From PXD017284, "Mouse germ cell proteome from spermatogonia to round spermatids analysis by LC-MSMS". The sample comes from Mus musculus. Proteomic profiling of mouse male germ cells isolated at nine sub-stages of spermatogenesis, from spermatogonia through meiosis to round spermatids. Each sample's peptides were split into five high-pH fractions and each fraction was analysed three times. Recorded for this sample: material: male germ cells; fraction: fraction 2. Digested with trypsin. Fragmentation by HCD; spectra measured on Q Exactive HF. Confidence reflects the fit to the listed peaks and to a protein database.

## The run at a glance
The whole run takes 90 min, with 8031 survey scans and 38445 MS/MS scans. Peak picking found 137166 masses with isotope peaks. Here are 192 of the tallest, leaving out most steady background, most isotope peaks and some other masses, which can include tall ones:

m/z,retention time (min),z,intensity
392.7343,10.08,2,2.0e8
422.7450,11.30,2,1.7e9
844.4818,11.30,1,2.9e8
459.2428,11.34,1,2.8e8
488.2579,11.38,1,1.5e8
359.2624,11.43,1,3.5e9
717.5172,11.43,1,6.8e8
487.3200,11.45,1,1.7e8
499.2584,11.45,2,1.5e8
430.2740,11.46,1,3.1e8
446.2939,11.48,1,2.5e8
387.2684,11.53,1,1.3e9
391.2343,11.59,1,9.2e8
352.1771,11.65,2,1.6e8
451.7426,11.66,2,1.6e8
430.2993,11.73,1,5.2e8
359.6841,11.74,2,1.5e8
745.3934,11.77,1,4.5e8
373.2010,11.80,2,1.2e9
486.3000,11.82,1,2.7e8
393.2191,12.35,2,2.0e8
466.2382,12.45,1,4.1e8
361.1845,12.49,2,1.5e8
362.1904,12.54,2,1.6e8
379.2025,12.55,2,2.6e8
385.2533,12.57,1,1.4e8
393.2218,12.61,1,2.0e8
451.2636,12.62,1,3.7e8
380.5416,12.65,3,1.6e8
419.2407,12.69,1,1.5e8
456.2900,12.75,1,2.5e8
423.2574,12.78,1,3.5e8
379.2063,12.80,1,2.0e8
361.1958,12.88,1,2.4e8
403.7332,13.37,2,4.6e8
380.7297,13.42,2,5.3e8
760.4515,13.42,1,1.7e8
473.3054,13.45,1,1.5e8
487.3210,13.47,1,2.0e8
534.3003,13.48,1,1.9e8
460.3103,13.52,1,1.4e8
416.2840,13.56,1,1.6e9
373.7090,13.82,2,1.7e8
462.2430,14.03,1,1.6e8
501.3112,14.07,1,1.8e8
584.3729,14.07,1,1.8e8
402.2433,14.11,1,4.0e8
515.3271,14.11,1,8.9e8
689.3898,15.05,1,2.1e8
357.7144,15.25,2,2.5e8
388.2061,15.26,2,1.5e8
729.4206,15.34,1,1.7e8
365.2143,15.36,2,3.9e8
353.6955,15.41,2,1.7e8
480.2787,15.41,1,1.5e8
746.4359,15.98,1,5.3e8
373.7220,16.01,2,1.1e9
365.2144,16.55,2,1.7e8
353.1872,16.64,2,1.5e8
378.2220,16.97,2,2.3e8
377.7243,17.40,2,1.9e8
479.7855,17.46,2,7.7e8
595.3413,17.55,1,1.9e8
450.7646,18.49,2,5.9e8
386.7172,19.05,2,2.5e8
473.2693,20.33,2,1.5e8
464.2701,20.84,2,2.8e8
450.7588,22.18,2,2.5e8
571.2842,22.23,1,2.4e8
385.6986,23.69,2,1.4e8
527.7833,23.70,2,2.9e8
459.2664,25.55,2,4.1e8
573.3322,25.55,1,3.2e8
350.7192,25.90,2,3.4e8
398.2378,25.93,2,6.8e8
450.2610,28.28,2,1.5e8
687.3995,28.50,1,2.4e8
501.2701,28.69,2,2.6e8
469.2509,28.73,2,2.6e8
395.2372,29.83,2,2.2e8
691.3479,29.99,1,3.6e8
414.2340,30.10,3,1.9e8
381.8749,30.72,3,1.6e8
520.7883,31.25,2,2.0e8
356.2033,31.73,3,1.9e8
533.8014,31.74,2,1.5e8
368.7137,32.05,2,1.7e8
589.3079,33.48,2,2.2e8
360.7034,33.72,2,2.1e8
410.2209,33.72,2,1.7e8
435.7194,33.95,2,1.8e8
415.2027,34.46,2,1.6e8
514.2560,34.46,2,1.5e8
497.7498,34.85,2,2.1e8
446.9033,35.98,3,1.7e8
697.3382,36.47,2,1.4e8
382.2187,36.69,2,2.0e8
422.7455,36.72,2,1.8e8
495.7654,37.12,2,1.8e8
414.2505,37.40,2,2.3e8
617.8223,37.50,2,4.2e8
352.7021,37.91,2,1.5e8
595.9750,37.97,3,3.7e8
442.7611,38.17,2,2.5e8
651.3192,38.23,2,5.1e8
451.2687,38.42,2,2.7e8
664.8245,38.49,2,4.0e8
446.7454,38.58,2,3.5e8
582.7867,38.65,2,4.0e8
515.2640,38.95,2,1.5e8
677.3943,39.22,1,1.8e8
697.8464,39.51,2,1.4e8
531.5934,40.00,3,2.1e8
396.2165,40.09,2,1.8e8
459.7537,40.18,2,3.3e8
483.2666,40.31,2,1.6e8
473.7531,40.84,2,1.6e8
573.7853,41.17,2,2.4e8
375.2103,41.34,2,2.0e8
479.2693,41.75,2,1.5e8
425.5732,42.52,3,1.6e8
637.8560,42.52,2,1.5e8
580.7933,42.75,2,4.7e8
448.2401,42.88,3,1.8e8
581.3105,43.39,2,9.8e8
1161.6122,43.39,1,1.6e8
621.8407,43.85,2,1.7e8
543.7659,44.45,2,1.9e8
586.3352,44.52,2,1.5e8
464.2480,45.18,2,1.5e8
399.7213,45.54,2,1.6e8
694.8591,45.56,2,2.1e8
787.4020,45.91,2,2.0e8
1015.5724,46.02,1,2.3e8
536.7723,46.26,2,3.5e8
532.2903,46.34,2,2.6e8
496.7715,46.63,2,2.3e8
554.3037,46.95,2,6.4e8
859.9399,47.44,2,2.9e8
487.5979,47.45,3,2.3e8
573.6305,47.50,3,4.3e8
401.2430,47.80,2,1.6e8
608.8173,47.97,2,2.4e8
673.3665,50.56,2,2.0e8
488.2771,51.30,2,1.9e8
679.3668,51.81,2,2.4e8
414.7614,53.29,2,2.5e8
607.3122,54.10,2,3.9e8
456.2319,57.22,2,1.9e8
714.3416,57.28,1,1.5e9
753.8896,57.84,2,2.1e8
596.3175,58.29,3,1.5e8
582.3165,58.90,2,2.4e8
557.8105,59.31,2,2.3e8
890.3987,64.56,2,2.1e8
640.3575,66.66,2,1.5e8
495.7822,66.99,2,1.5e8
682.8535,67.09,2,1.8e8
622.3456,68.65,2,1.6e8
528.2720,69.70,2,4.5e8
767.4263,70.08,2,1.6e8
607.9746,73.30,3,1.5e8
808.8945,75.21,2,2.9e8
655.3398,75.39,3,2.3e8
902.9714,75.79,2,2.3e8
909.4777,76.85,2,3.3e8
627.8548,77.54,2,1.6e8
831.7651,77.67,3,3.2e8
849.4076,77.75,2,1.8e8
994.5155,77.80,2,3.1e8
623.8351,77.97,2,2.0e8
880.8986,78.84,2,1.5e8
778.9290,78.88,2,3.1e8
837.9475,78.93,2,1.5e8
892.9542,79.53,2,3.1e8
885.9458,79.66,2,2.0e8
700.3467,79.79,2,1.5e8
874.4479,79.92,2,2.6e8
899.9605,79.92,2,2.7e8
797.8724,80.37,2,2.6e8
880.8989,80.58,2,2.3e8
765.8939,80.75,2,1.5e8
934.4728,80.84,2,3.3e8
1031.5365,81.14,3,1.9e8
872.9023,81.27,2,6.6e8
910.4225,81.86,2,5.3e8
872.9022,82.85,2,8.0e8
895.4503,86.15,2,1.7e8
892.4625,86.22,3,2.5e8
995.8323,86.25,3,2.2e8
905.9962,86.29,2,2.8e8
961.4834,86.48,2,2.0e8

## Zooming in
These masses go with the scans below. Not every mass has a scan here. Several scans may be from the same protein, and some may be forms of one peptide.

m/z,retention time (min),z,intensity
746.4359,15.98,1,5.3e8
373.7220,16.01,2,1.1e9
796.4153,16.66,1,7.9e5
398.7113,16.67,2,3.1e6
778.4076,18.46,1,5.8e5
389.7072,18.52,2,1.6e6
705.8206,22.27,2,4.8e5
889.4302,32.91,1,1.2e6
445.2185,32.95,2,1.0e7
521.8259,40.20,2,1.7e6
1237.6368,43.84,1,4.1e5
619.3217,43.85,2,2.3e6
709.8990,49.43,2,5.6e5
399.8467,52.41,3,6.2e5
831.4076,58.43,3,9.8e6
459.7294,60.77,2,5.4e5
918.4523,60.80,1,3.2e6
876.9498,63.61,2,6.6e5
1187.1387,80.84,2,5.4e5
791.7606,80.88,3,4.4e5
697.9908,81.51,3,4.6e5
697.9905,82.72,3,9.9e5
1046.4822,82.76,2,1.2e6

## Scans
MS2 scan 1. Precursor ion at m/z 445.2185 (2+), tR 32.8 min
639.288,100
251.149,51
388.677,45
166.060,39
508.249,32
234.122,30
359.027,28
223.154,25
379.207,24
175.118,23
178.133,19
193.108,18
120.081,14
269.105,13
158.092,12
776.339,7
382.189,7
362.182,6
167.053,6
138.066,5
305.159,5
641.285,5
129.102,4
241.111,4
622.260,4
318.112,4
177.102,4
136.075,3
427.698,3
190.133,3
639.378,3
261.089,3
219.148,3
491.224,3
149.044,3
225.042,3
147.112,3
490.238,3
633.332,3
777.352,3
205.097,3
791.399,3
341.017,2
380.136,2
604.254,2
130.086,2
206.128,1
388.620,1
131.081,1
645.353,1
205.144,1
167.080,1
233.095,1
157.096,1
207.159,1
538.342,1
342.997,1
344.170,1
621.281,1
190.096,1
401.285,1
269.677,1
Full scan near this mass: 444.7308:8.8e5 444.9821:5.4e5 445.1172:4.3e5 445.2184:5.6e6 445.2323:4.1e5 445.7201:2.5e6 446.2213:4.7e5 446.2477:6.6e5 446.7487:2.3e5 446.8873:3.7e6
Rank 1: LHMEGFR [99%]
Peak annotations:
175.12  y1
379.21  y3
508.25  y4
639.29  y5
388.68  y6 2+
251.15  b2
382.19  b3
158.09  y1-NH3
305.16  y2-NH3
362.18  y3-NH3
490.24  y4-H2O
491.22  y4-NH3
621.28  y5-H2O
622.26  y5-NH3
223.15  a2
177.10  internal GF-CO
205.10  internal GF
233.10  internal ME-CO
241.11  internal HM-CO
261.09  internal ME
269.11  internal HM
318.11  internal MEG
120.08  imm. F

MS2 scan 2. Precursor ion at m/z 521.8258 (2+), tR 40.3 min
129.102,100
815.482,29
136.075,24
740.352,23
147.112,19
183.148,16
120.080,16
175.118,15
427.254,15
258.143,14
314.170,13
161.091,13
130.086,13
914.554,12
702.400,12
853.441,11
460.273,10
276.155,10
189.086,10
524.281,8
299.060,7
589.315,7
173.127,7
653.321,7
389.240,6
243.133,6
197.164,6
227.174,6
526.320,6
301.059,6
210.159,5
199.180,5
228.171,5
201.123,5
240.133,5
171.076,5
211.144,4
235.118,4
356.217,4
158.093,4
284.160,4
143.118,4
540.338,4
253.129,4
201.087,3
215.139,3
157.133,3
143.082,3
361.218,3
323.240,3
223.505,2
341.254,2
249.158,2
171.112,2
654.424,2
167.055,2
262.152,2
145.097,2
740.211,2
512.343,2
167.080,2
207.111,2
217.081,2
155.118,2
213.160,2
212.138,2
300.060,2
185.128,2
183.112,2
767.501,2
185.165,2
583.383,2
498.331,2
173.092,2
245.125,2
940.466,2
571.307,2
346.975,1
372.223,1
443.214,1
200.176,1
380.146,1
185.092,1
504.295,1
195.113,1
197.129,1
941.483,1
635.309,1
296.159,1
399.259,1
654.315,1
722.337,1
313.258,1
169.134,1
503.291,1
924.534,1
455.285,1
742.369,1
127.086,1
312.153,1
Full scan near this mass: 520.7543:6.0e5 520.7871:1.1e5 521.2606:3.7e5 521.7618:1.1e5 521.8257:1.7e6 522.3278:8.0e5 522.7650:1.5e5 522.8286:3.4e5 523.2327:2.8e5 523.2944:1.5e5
Rank 1: KVLLEAIEK [99%]
Peak annotations:
147.11  y1
276.16  y2
389.24  y3
460.27  y4
589.32  y5
702.40  y6
815.48  y7
914.55  y8
228.17  b2
341.25  b3
583.38  b5
654.42  b6
767.50  b7
129.10  y1-H2O
130.09  y1-NH3
258.14  y2-H2O
571.31  y5-H2O
210.16  b2-H2O
211.14  b2-NH3
323.24  b3-H2O
200.18  a2
313.26  a3
296.16  internal LEA-H2O
314.17  internal LEA
356.22  internal LLE
427.25  internal LLEA
443.21  internal EAIE
455.29  internal VLLE

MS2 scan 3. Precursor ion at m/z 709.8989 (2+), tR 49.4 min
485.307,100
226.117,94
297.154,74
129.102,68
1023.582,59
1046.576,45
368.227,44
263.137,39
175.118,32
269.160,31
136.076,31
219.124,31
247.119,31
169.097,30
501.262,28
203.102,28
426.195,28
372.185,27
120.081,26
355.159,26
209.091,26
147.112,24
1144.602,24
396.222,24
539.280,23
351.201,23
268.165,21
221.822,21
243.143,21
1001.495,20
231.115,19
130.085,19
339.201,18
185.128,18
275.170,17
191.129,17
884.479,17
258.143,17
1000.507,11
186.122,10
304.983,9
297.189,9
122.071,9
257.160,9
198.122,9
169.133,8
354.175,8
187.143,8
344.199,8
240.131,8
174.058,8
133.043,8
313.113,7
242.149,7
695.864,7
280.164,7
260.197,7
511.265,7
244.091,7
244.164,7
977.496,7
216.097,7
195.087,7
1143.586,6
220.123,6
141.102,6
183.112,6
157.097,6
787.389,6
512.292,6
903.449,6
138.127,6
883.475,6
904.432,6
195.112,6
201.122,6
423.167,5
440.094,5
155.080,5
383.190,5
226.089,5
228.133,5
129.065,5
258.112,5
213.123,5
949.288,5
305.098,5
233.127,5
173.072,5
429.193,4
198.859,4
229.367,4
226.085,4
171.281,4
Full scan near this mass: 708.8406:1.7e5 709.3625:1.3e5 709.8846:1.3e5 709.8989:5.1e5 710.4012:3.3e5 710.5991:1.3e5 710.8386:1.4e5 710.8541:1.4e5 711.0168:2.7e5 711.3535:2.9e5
Rank 1: AGPAVPQEAIPLQK [99%]
Peak annotations:
147.11  y1
275.17  y2
485.31  y4
1023.58  y9
512.29  y9 2+
129.07  b2
226.12  b3
297.15  b4
396.22  b5
129.10  y1-H2O
130.09  y1-NH3
257.16  y2-H2O
258.14  y2-NH3
198.12  a3
269.16  a4
368.23  a5
268.17  internal PAV
339.20  internal PLQ
355.16  internal PQE
426.20  internal PQEA
539.28  internal PQEAI

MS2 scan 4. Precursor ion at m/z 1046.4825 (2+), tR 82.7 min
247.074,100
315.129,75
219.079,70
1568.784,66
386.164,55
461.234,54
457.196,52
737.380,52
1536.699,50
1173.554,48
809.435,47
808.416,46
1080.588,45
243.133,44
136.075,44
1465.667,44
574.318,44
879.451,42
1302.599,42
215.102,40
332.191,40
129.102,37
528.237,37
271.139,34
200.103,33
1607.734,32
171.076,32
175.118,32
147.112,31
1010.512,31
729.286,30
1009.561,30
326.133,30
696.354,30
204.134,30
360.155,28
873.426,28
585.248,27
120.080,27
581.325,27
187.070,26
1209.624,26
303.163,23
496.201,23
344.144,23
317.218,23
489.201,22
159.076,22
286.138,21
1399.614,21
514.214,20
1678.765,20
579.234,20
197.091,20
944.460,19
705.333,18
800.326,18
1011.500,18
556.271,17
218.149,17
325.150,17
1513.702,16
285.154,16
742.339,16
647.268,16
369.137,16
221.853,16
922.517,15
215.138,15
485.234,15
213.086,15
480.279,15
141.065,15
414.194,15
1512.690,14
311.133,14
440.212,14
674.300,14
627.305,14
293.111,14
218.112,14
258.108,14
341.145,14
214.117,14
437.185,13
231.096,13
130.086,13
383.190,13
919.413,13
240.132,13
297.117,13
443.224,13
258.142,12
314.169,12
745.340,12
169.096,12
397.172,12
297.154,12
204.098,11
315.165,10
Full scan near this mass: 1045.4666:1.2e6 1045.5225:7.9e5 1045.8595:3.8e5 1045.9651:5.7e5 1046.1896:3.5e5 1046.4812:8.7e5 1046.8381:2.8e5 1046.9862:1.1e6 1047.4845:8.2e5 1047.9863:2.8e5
Rank 1: VN[Deamidated]AQAAAYEYMAAYIENAK [95%]
Peak annotations:
147.11  y1
218.15  y2
332.19  y3
461.23  y4
574.32  y5
737.38  y6
808.42  y7
879.45  y8
1173.55  y10
1302.60  y11
1465.67  y12
1536.70  y13
1607.73  y14
1678.77  y15
215.10  b2
286.14  b3
414.19  b4
485.23  b5
556.27  b6
627.31  b7
919.41  b9
129.10  y1-H2O
130.09  y1-NH3
315.17  y3-NH3
443.22  y4-H2O
197.09  b2-H2O
397.17  b4-NH3
258.14  a3
214.12  internal AAA
271.14  internal AQA
315.13  internal N[Deamidated]AQ
386.16  internal N[Deamidated]AQA
437.19  internal YMAA
136.08  imm. Y

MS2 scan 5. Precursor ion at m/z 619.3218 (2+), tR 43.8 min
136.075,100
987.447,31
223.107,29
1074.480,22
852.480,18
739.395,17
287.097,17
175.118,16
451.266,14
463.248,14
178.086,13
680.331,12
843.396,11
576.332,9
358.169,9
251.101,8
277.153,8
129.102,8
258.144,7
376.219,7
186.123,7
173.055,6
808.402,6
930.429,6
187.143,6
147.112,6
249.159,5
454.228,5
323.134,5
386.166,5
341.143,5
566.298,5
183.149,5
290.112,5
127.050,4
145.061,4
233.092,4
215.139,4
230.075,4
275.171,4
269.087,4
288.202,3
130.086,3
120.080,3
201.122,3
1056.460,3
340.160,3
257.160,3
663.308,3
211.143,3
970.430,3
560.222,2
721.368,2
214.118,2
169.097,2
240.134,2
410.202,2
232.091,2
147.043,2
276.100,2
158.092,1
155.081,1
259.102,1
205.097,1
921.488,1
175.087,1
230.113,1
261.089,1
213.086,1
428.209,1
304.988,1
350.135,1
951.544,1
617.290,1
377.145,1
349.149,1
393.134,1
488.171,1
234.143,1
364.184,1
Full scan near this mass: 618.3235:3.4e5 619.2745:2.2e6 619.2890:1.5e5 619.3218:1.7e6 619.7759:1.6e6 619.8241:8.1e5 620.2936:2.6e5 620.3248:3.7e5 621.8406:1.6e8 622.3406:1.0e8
Rank 1: GN[Deamidated]NVLYISTQK [98%]
Peak annotations:
147.11  y1
275.17  y2
376.22  y3
463.25  y4
576.33  y5
739.40  y6
852.48  y7
951.54  y8
173.06  b2
287.10  b3
386.17  b4
129.10  y1-H2O
130.09  y1-NH3
257.16  y2-H2O
258.14  y2-NH3
269.09  b3-H2O
145.06  a2
259.10  a3
358.17  a4
186.12  internal NV-CO
201.12  internal IS
214.12  internal NV
230.08  internal N[Deamidated]N
230.11  internal TQ
249.16  internal LY-CO
277.15  internal LY
364.18  internal YIS
136.08  imm. Y

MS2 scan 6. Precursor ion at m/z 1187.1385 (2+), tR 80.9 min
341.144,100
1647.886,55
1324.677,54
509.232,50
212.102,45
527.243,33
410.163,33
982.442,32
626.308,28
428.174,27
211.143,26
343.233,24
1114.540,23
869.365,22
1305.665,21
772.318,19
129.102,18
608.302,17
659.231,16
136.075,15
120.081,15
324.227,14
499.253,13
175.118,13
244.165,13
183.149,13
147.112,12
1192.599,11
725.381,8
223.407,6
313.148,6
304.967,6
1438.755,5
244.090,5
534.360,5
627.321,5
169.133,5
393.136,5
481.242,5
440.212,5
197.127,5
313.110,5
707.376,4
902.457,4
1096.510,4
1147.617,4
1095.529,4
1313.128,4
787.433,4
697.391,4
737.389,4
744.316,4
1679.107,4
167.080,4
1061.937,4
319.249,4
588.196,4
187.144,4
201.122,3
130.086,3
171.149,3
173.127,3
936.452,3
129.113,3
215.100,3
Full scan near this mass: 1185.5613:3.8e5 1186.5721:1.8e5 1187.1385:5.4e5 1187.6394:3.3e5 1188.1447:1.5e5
Rank 1: VVPNESVPIIPIPDDMEAIPVK at M+1 [90%]
Peak annotations:
147.11  y1
343.23  y3
787.43  y7
902.46  y8
1114.54  y10
1324.68  y12
1647.89  y15
626.31  b6
725.38  b7
129.10  y1-H2O
130.09  y1-NH3
608.30  b6-H2O
707.38  b7-H2O
171.15  a2
324.23  internal PII
341.14  internal PNE
428.17  internal PNES
440.21  internal VPNE
527.24  internal PNESV
534.36  internal PIIPI
588.20  internal PDDME
659.23  internal PDDMEA

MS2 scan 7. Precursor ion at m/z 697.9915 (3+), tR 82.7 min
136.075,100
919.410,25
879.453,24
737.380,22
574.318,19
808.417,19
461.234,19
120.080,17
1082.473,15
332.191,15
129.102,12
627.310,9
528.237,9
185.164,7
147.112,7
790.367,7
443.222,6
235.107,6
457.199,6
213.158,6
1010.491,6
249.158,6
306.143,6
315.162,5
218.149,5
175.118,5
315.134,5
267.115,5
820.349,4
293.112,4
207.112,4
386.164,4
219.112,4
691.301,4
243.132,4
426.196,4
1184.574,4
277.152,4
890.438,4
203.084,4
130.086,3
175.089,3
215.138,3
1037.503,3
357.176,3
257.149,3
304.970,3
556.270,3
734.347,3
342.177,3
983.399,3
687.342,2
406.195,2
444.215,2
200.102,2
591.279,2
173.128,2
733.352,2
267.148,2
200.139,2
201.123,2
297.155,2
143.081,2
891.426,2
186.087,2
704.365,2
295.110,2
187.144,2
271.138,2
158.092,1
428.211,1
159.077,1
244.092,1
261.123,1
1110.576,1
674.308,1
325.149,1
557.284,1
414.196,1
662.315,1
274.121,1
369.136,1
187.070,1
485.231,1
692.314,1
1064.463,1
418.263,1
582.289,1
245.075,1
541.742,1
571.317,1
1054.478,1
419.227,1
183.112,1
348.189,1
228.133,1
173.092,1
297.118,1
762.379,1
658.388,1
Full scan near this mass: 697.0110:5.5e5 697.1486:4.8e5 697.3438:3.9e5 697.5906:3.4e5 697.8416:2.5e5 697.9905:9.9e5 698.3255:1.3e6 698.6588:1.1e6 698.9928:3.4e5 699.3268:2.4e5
Same neutral mass as scan 4, at another charge and at about the same time. Recurring here: scan 4's y1, y2, y3, y4, y5, y6, y7 and y8.
Rank 1: VN[Deamidated]AQAAAYEYMAAYIENAK [95%]
Peak annotations:
147.11  y1
218.15  y2
332.19  y3
461.23  y4
574.32  y5
737.38  y6
808.42  y7
879.45  y8
1010.49  y9
414.20  b4
485.23  b5
556.27  b6
627.31  b7
790.37  b8
919.41  b9
1082.47  b10
129.10  y1-H2O
130.09  y1-NH3
200.14  y2-H2O
201.12  y2-NH3
315.16  y3-NH3
443.22  y4-H2O
1064.46  b10-H2O
762.38  a8
1054.48  a10
692.31  precursor-NH3 3+
143.08  internal AA
158.09  internal NA-CO
159.08  internal N[Deamidated]A-CO
175.09  internal MA-CO
186.09  internal NA
187.07  internal N[Deamidated]A
200.10  internal AQ
203.08  internal MA
207.11  internal AY-CO
215.14  internal IE-CO
235.11  internal AY
243.13  internal IE
244.09  internal EN
249.16  internal YI-CO
267.12  internal YM-CO
271.14  internal AQA
274.12  internal MAA
277.15  internal YI
293.11  internal YE
295.11  internal YM
306.14  internal AAY
342.18  internal AQAA
348.19  internal AYI
357.18  internal IEN
386.16  internal N[Deamidated]AQA
406.20  internal YIE
419.23  internal AAYI
428.21  internal IENA
136.08  imm. Y

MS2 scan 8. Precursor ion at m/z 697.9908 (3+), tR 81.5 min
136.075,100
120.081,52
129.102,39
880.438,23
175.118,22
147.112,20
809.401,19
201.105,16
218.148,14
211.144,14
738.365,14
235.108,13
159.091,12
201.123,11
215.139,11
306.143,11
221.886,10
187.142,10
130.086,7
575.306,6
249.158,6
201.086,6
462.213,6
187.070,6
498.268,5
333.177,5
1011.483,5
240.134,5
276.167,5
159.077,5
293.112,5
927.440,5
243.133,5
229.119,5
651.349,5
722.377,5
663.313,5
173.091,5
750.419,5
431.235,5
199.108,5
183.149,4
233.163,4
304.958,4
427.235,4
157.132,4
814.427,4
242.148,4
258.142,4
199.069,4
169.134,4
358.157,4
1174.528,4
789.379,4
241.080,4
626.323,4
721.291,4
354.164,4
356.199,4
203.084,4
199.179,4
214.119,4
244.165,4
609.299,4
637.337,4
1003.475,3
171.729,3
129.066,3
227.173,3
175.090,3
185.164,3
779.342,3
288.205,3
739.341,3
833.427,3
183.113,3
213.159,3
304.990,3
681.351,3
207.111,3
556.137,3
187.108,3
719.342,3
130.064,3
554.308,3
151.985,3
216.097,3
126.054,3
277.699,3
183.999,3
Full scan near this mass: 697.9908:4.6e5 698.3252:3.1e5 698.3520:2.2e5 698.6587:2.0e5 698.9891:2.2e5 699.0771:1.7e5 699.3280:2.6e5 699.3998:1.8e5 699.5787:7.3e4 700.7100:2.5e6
Rank 1: VNAQAAAYEYMAAYIEN[Deamidated]AK [99%]
Peak annotations:
147.11  y1
218.15  y2
333.18  y3
462.21  y4
575.31  y5
738.37  y6
809.40  y7
880.44  y8
1011.48  y9
1174.53  y10
214.12  b2
626.32  b7
789.38  b8
129.10  y1-H2O
130.09  y1-NH3
201.12  y2-NH3
609.30  b7-NH3
306.14  internal AAY
358.16  internal IEN[Deamidated]
136.08  imm. Y

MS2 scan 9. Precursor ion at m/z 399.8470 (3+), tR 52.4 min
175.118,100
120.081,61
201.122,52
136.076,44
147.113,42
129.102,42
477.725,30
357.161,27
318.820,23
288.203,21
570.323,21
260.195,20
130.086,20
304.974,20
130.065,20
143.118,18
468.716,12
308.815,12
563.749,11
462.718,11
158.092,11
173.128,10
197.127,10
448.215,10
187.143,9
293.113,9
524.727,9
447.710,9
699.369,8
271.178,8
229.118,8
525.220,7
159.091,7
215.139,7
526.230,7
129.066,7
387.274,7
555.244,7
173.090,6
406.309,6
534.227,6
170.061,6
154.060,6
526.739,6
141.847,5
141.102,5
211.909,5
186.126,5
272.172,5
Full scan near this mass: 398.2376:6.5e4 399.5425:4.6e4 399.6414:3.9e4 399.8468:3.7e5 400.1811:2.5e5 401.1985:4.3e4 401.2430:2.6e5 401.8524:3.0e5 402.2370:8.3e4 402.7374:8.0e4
Rank 1: unknown

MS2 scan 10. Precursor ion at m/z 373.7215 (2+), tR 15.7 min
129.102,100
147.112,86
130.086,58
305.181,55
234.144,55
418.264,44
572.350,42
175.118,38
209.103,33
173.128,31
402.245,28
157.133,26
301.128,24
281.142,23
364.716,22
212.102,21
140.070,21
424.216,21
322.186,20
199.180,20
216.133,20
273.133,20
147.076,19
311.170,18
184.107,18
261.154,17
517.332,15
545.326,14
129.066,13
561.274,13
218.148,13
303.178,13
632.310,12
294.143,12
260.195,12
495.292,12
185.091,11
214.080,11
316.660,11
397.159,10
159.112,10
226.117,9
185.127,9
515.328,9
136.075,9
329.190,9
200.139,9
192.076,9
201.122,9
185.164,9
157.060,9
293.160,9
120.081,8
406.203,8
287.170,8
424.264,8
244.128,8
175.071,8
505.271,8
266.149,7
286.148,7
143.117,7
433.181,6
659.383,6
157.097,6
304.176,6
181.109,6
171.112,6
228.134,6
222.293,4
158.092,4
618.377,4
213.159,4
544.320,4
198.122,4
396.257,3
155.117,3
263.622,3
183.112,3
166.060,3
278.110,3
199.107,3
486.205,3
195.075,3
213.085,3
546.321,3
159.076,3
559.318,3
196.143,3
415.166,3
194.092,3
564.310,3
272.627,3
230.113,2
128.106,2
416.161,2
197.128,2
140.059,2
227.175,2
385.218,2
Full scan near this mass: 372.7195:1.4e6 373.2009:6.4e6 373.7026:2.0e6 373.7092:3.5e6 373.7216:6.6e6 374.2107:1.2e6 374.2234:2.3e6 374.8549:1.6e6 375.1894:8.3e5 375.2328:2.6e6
Rank 1: QTVLASK [99%]
Peak annotations:
147.11  y1
234.14  y2
305.18  y3
418.26  y4
517.33  y5
618.38  y6
230.11  b2
129.10  y1-H2O
130.09  y1-NH3
216.13  y2-H2O
287.17  y3-H2O
201.12  y4-NH3 2+
212.10  b2-H2O
213.09  b2-NH3
311.17  b3-H2O
495.29  b5-H2O
364.72  precursor-H2O 2+

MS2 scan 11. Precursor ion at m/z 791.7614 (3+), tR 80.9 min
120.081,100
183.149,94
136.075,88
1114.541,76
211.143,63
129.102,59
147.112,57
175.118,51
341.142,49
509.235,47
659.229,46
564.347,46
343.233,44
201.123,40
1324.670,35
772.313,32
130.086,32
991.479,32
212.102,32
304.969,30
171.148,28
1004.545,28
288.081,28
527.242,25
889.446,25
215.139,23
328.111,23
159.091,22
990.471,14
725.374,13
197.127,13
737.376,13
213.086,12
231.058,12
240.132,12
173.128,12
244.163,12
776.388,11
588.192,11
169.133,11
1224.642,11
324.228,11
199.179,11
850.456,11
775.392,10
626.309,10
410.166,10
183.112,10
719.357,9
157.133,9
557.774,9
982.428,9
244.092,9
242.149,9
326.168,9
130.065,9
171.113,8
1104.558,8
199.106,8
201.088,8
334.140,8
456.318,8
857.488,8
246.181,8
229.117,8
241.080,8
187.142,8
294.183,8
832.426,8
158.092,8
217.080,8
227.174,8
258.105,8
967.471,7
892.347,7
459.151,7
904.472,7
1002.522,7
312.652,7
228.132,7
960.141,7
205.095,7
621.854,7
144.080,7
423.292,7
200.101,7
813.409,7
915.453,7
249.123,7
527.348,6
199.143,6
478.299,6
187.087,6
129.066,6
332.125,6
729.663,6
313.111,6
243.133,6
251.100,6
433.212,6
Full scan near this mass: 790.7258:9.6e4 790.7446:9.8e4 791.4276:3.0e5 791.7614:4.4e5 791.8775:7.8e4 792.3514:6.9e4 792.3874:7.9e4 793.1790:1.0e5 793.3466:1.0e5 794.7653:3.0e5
Rank 1: VVPNESVPIIPIPDDMEAIPVK at M+1 [90%]
Peak annotations:
147.11  y1
246.18  y2
343.23  y3
456.32  y4
527.35  y5
1114.54  y10
557.77  y10 2+
1324.67  y12
199.14  b2
626.31  b6
725.37  b7
129.10  y1-H2O
130.09  y1-NH3
171.15  a2

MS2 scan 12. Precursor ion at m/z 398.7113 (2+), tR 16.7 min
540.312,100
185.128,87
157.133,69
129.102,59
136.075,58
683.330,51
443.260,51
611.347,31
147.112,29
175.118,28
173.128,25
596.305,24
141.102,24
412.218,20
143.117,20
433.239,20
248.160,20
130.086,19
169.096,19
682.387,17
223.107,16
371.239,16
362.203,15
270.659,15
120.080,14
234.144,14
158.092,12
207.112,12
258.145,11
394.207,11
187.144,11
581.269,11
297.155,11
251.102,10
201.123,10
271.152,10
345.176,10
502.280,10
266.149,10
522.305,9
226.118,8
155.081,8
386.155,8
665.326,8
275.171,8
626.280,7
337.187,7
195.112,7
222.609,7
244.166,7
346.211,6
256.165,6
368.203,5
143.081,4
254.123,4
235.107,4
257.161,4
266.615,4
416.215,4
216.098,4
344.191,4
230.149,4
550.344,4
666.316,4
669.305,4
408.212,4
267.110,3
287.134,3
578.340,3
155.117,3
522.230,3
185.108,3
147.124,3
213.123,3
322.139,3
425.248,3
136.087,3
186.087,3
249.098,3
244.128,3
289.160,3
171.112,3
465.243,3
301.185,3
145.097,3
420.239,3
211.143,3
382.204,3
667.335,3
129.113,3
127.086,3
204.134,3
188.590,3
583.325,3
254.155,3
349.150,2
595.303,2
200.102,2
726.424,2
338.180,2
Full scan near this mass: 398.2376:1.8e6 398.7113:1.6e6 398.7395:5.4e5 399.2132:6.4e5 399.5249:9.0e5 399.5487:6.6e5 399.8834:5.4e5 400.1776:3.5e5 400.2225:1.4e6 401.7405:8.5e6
Rank 1: ISYANTK [90%]
Peak annotations:
147.11  y1
248.16  y2
362.20  y3
433.24  y4
596.31  y5
683.33  y6
201.12  b2
129.10  y1-H2O
130.09  y1-NH3
230.15  y2-H2O
344.19  y3-H2O
345.18  y3-NH3
416.22  y4-NH3
665.33  y6-H2O
173.13  a2
287.13  internal ANT
322.14  internal SYA
349.15  internal YAN
136.08  imm. Y

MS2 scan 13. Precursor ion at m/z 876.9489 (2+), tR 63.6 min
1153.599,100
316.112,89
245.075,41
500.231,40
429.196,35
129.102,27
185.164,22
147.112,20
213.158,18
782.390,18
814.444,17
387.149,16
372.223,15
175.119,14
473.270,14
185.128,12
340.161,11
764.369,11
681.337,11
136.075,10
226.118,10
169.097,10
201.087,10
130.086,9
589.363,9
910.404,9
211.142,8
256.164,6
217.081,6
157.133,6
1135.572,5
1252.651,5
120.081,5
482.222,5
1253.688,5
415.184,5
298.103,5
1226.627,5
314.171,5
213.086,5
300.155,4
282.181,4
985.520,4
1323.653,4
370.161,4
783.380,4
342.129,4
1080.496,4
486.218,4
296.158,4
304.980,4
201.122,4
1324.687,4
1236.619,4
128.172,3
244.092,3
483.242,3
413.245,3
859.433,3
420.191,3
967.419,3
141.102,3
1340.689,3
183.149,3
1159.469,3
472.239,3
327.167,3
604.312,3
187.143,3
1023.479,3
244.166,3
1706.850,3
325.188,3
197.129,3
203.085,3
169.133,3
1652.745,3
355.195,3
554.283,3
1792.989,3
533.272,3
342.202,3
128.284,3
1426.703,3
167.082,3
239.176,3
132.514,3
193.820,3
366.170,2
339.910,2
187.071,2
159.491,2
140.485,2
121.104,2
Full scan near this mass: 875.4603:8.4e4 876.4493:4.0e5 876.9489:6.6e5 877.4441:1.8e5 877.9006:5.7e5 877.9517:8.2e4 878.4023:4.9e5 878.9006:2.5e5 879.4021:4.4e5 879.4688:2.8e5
Rank 1: DEALAVPAGNPLMTPQK at M+1 [99%]
Peak annotations:
147.11  y1
372.22  y3
473.27  y4
604.31  y5
814.44  y7
1153.60  y11
245.08  b2
316.11  b3
429.20  b4
500.23  b5
129.10  y1-H2O
130.09  y1-NH3
355.20  y3-NH3
298.10  b3-H2O
482.22  b5-H2O
217.08  a2
472.24  a5
141.10  internal PA-CO
157.13  internal AL-CO
169.10  internal PA
169.13  internal VP-CO
183.15  internal PL-CO
185.13  internal AL
197.13  internal VP
201.09  internal EA
211.14  internal PL
226.12  internal PQ
256.16  internal ALA
296.16  internal EAL-H2O
314.17  internal EAL
325.19  internal NPL
327.17  internal TPQ
340.16  internal PAGN

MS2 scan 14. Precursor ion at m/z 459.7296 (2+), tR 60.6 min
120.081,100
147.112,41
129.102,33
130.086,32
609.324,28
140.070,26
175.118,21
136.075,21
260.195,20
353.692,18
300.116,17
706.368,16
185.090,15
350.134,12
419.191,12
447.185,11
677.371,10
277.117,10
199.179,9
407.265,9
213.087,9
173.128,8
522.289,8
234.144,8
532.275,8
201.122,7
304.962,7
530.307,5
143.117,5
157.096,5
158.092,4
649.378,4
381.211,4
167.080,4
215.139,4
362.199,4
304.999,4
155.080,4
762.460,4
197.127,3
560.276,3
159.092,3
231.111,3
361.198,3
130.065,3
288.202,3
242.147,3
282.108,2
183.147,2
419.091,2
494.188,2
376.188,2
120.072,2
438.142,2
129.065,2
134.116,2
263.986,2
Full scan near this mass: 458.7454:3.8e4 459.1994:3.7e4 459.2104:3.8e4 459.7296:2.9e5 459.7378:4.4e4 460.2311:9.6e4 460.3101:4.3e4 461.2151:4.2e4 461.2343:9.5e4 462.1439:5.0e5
Rank 1: [Gln->pyro-Glu]-QTPSDFLK [99%]
Peak annotations:
147.11  y1
260.20  y2
407.27  y3
522.29  y4
609.32  y5
706.37  y6
353.69  y6 2+
213.09  b2
129.10  y1-H2O
130.09  y1-NH3
494.19  b5-H2O
185.09  a2
282.11  internal PSD-H2O
300.12  internal PSD
350.13  internal SDF
376.19  internal DFL
447.19  internal PSDF
120.08  imm. F

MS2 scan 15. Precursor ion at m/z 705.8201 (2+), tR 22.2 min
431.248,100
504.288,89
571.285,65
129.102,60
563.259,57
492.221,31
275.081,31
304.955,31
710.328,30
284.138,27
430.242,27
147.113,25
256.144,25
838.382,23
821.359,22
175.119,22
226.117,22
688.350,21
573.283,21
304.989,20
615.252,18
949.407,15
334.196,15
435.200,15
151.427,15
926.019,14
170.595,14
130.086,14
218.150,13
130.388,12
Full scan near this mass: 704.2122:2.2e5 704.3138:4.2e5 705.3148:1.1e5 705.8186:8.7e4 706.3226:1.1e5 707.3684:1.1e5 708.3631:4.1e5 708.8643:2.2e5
Rank 1: GSVSNQQFAGGC[Carbamidomethyl]AK [99%]
Peak annotations:
147.11  y1
218.15  y2
435.20  y4
492.22  y5
563.26  y6
710.33  y7
838.38  y8
129.10  y1-H2O
130.09  y1-NH3
821.36  y8-NH3
949.41  y9-NH3
226.12  b3-H2O
275.08  internal GGC[Carbamidomethyl]

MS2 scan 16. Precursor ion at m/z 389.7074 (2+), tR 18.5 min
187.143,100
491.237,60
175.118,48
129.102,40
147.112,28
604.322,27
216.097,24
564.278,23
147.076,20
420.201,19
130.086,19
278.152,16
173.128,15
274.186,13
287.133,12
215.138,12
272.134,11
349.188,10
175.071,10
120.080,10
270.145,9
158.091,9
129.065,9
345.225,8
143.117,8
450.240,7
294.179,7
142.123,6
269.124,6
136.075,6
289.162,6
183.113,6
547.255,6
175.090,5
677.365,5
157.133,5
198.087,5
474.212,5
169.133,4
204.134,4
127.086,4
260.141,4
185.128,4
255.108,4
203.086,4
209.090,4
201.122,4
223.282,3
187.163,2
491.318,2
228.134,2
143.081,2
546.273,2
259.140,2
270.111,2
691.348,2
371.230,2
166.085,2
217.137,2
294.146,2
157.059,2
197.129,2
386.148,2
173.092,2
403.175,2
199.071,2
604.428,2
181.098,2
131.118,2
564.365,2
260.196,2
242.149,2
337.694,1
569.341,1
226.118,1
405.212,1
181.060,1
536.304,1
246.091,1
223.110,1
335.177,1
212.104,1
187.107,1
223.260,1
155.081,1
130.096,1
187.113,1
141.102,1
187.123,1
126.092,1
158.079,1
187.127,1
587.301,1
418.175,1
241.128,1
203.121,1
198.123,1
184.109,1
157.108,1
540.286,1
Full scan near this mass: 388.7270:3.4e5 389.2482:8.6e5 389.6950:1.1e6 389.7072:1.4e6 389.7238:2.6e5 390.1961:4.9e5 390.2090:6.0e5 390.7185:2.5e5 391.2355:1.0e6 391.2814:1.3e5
Rank 1: TLNTAMK [99%]
Peak annotations:
147.11  y1
278.15  y2
349.19  y3
450.24  y4
564.28  y5
677.37  y6
215.14  b2
129.10  y1-H2O
130.09  y1-NH3
260.14  y2-H2O
546.27  y5-H2O
547.26  y5-NH3
197.13  b2-H2O
187.14  a2
269.12  internal NTA-H2O
287.13  internal NTA
418.18  internal NTAM
Probable second peptide in the scan: SSLAMNR, 2+, precursor 389.69. Ions: b2 175.07, y1 175.12, y2 289.16, y3 420.20, y4 491.24, y5 604.32, y6 691.35

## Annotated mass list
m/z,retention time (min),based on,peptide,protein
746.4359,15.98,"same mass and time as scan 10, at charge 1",QTVLASK,Eif3c
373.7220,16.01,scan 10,QTVLASK,Eif3c
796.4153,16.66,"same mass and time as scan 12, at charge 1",ISYANTK,-
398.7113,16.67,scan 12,ISYANTK,-
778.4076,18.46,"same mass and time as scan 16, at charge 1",TLNTAMK,Ropn1l
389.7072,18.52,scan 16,TLNTAMK,Ropn1l
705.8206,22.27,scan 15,GSVSNQQFAGGC[Carbamidomethyl]AK,Lin28a
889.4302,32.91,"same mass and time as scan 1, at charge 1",LHMEGFR,Lin28a
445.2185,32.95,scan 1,LHMEGFR,Lin28a
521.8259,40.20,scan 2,KVLLEAIEK,Prpf39
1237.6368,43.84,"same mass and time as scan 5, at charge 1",GN[Deamidated]NVLYISTQK,Lsm6
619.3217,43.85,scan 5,GN[Deamidated]NVLYISTQK,Lsm6
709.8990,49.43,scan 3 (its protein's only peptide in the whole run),AGPAVPQEAIPLQK,Ecm1 (rests on one peptide)
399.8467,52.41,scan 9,unknown,-
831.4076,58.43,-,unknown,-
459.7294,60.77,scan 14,[Gln->pyro-Glu]-QTPSDFLK,Lsm6
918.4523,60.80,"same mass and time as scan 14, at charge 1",[Gln->pyro-Glu]-QTPSDFLK,Lsm6
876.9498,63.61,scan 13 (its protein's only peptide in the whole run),DEALAVPAGNPLMTPQK at M+1,Dock9 (rests on one peptide)
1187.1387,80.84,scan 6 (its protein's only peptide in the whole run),VVPNESVPIIPIPDDMEAIPVK at M+1,Ptprg (rests on one peptide)
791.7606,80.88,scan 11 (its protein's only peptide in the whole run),VVPNESVPIIPIPDDMEAIPVK at M+1,Ptprg (rests on one peptide)
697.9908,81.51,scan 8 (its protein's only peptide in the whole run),VNAQAAAYEYMAAYIEN[Deamidated]AK,Cops5 (rests on one peptide)
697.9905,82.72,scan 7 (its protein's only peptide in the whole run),VN[Deamidated]AQAAAYEYMAAYIENAK,Cops5 (rests on one peptide)
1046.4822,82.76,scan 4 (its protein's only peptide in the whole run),VN[Deamidated]AQAAAYEYMAAYIENAK,Cops5 (rests on one peptide)

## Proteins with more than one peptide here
- Scans 1 and 15: 2 peptides of Protein lin-28 homolog A (Lin28a, Q8K3Y3). These scans cover residues 2-15 and 79-85 of its 209 residues.
- Scans 5 and 14: 2 peptides of U6 snRNA-associated Sm-like protein LSm6 (Lsm6, P62313). These scans cover residues 6-13 and 67-77 of its 80 residues.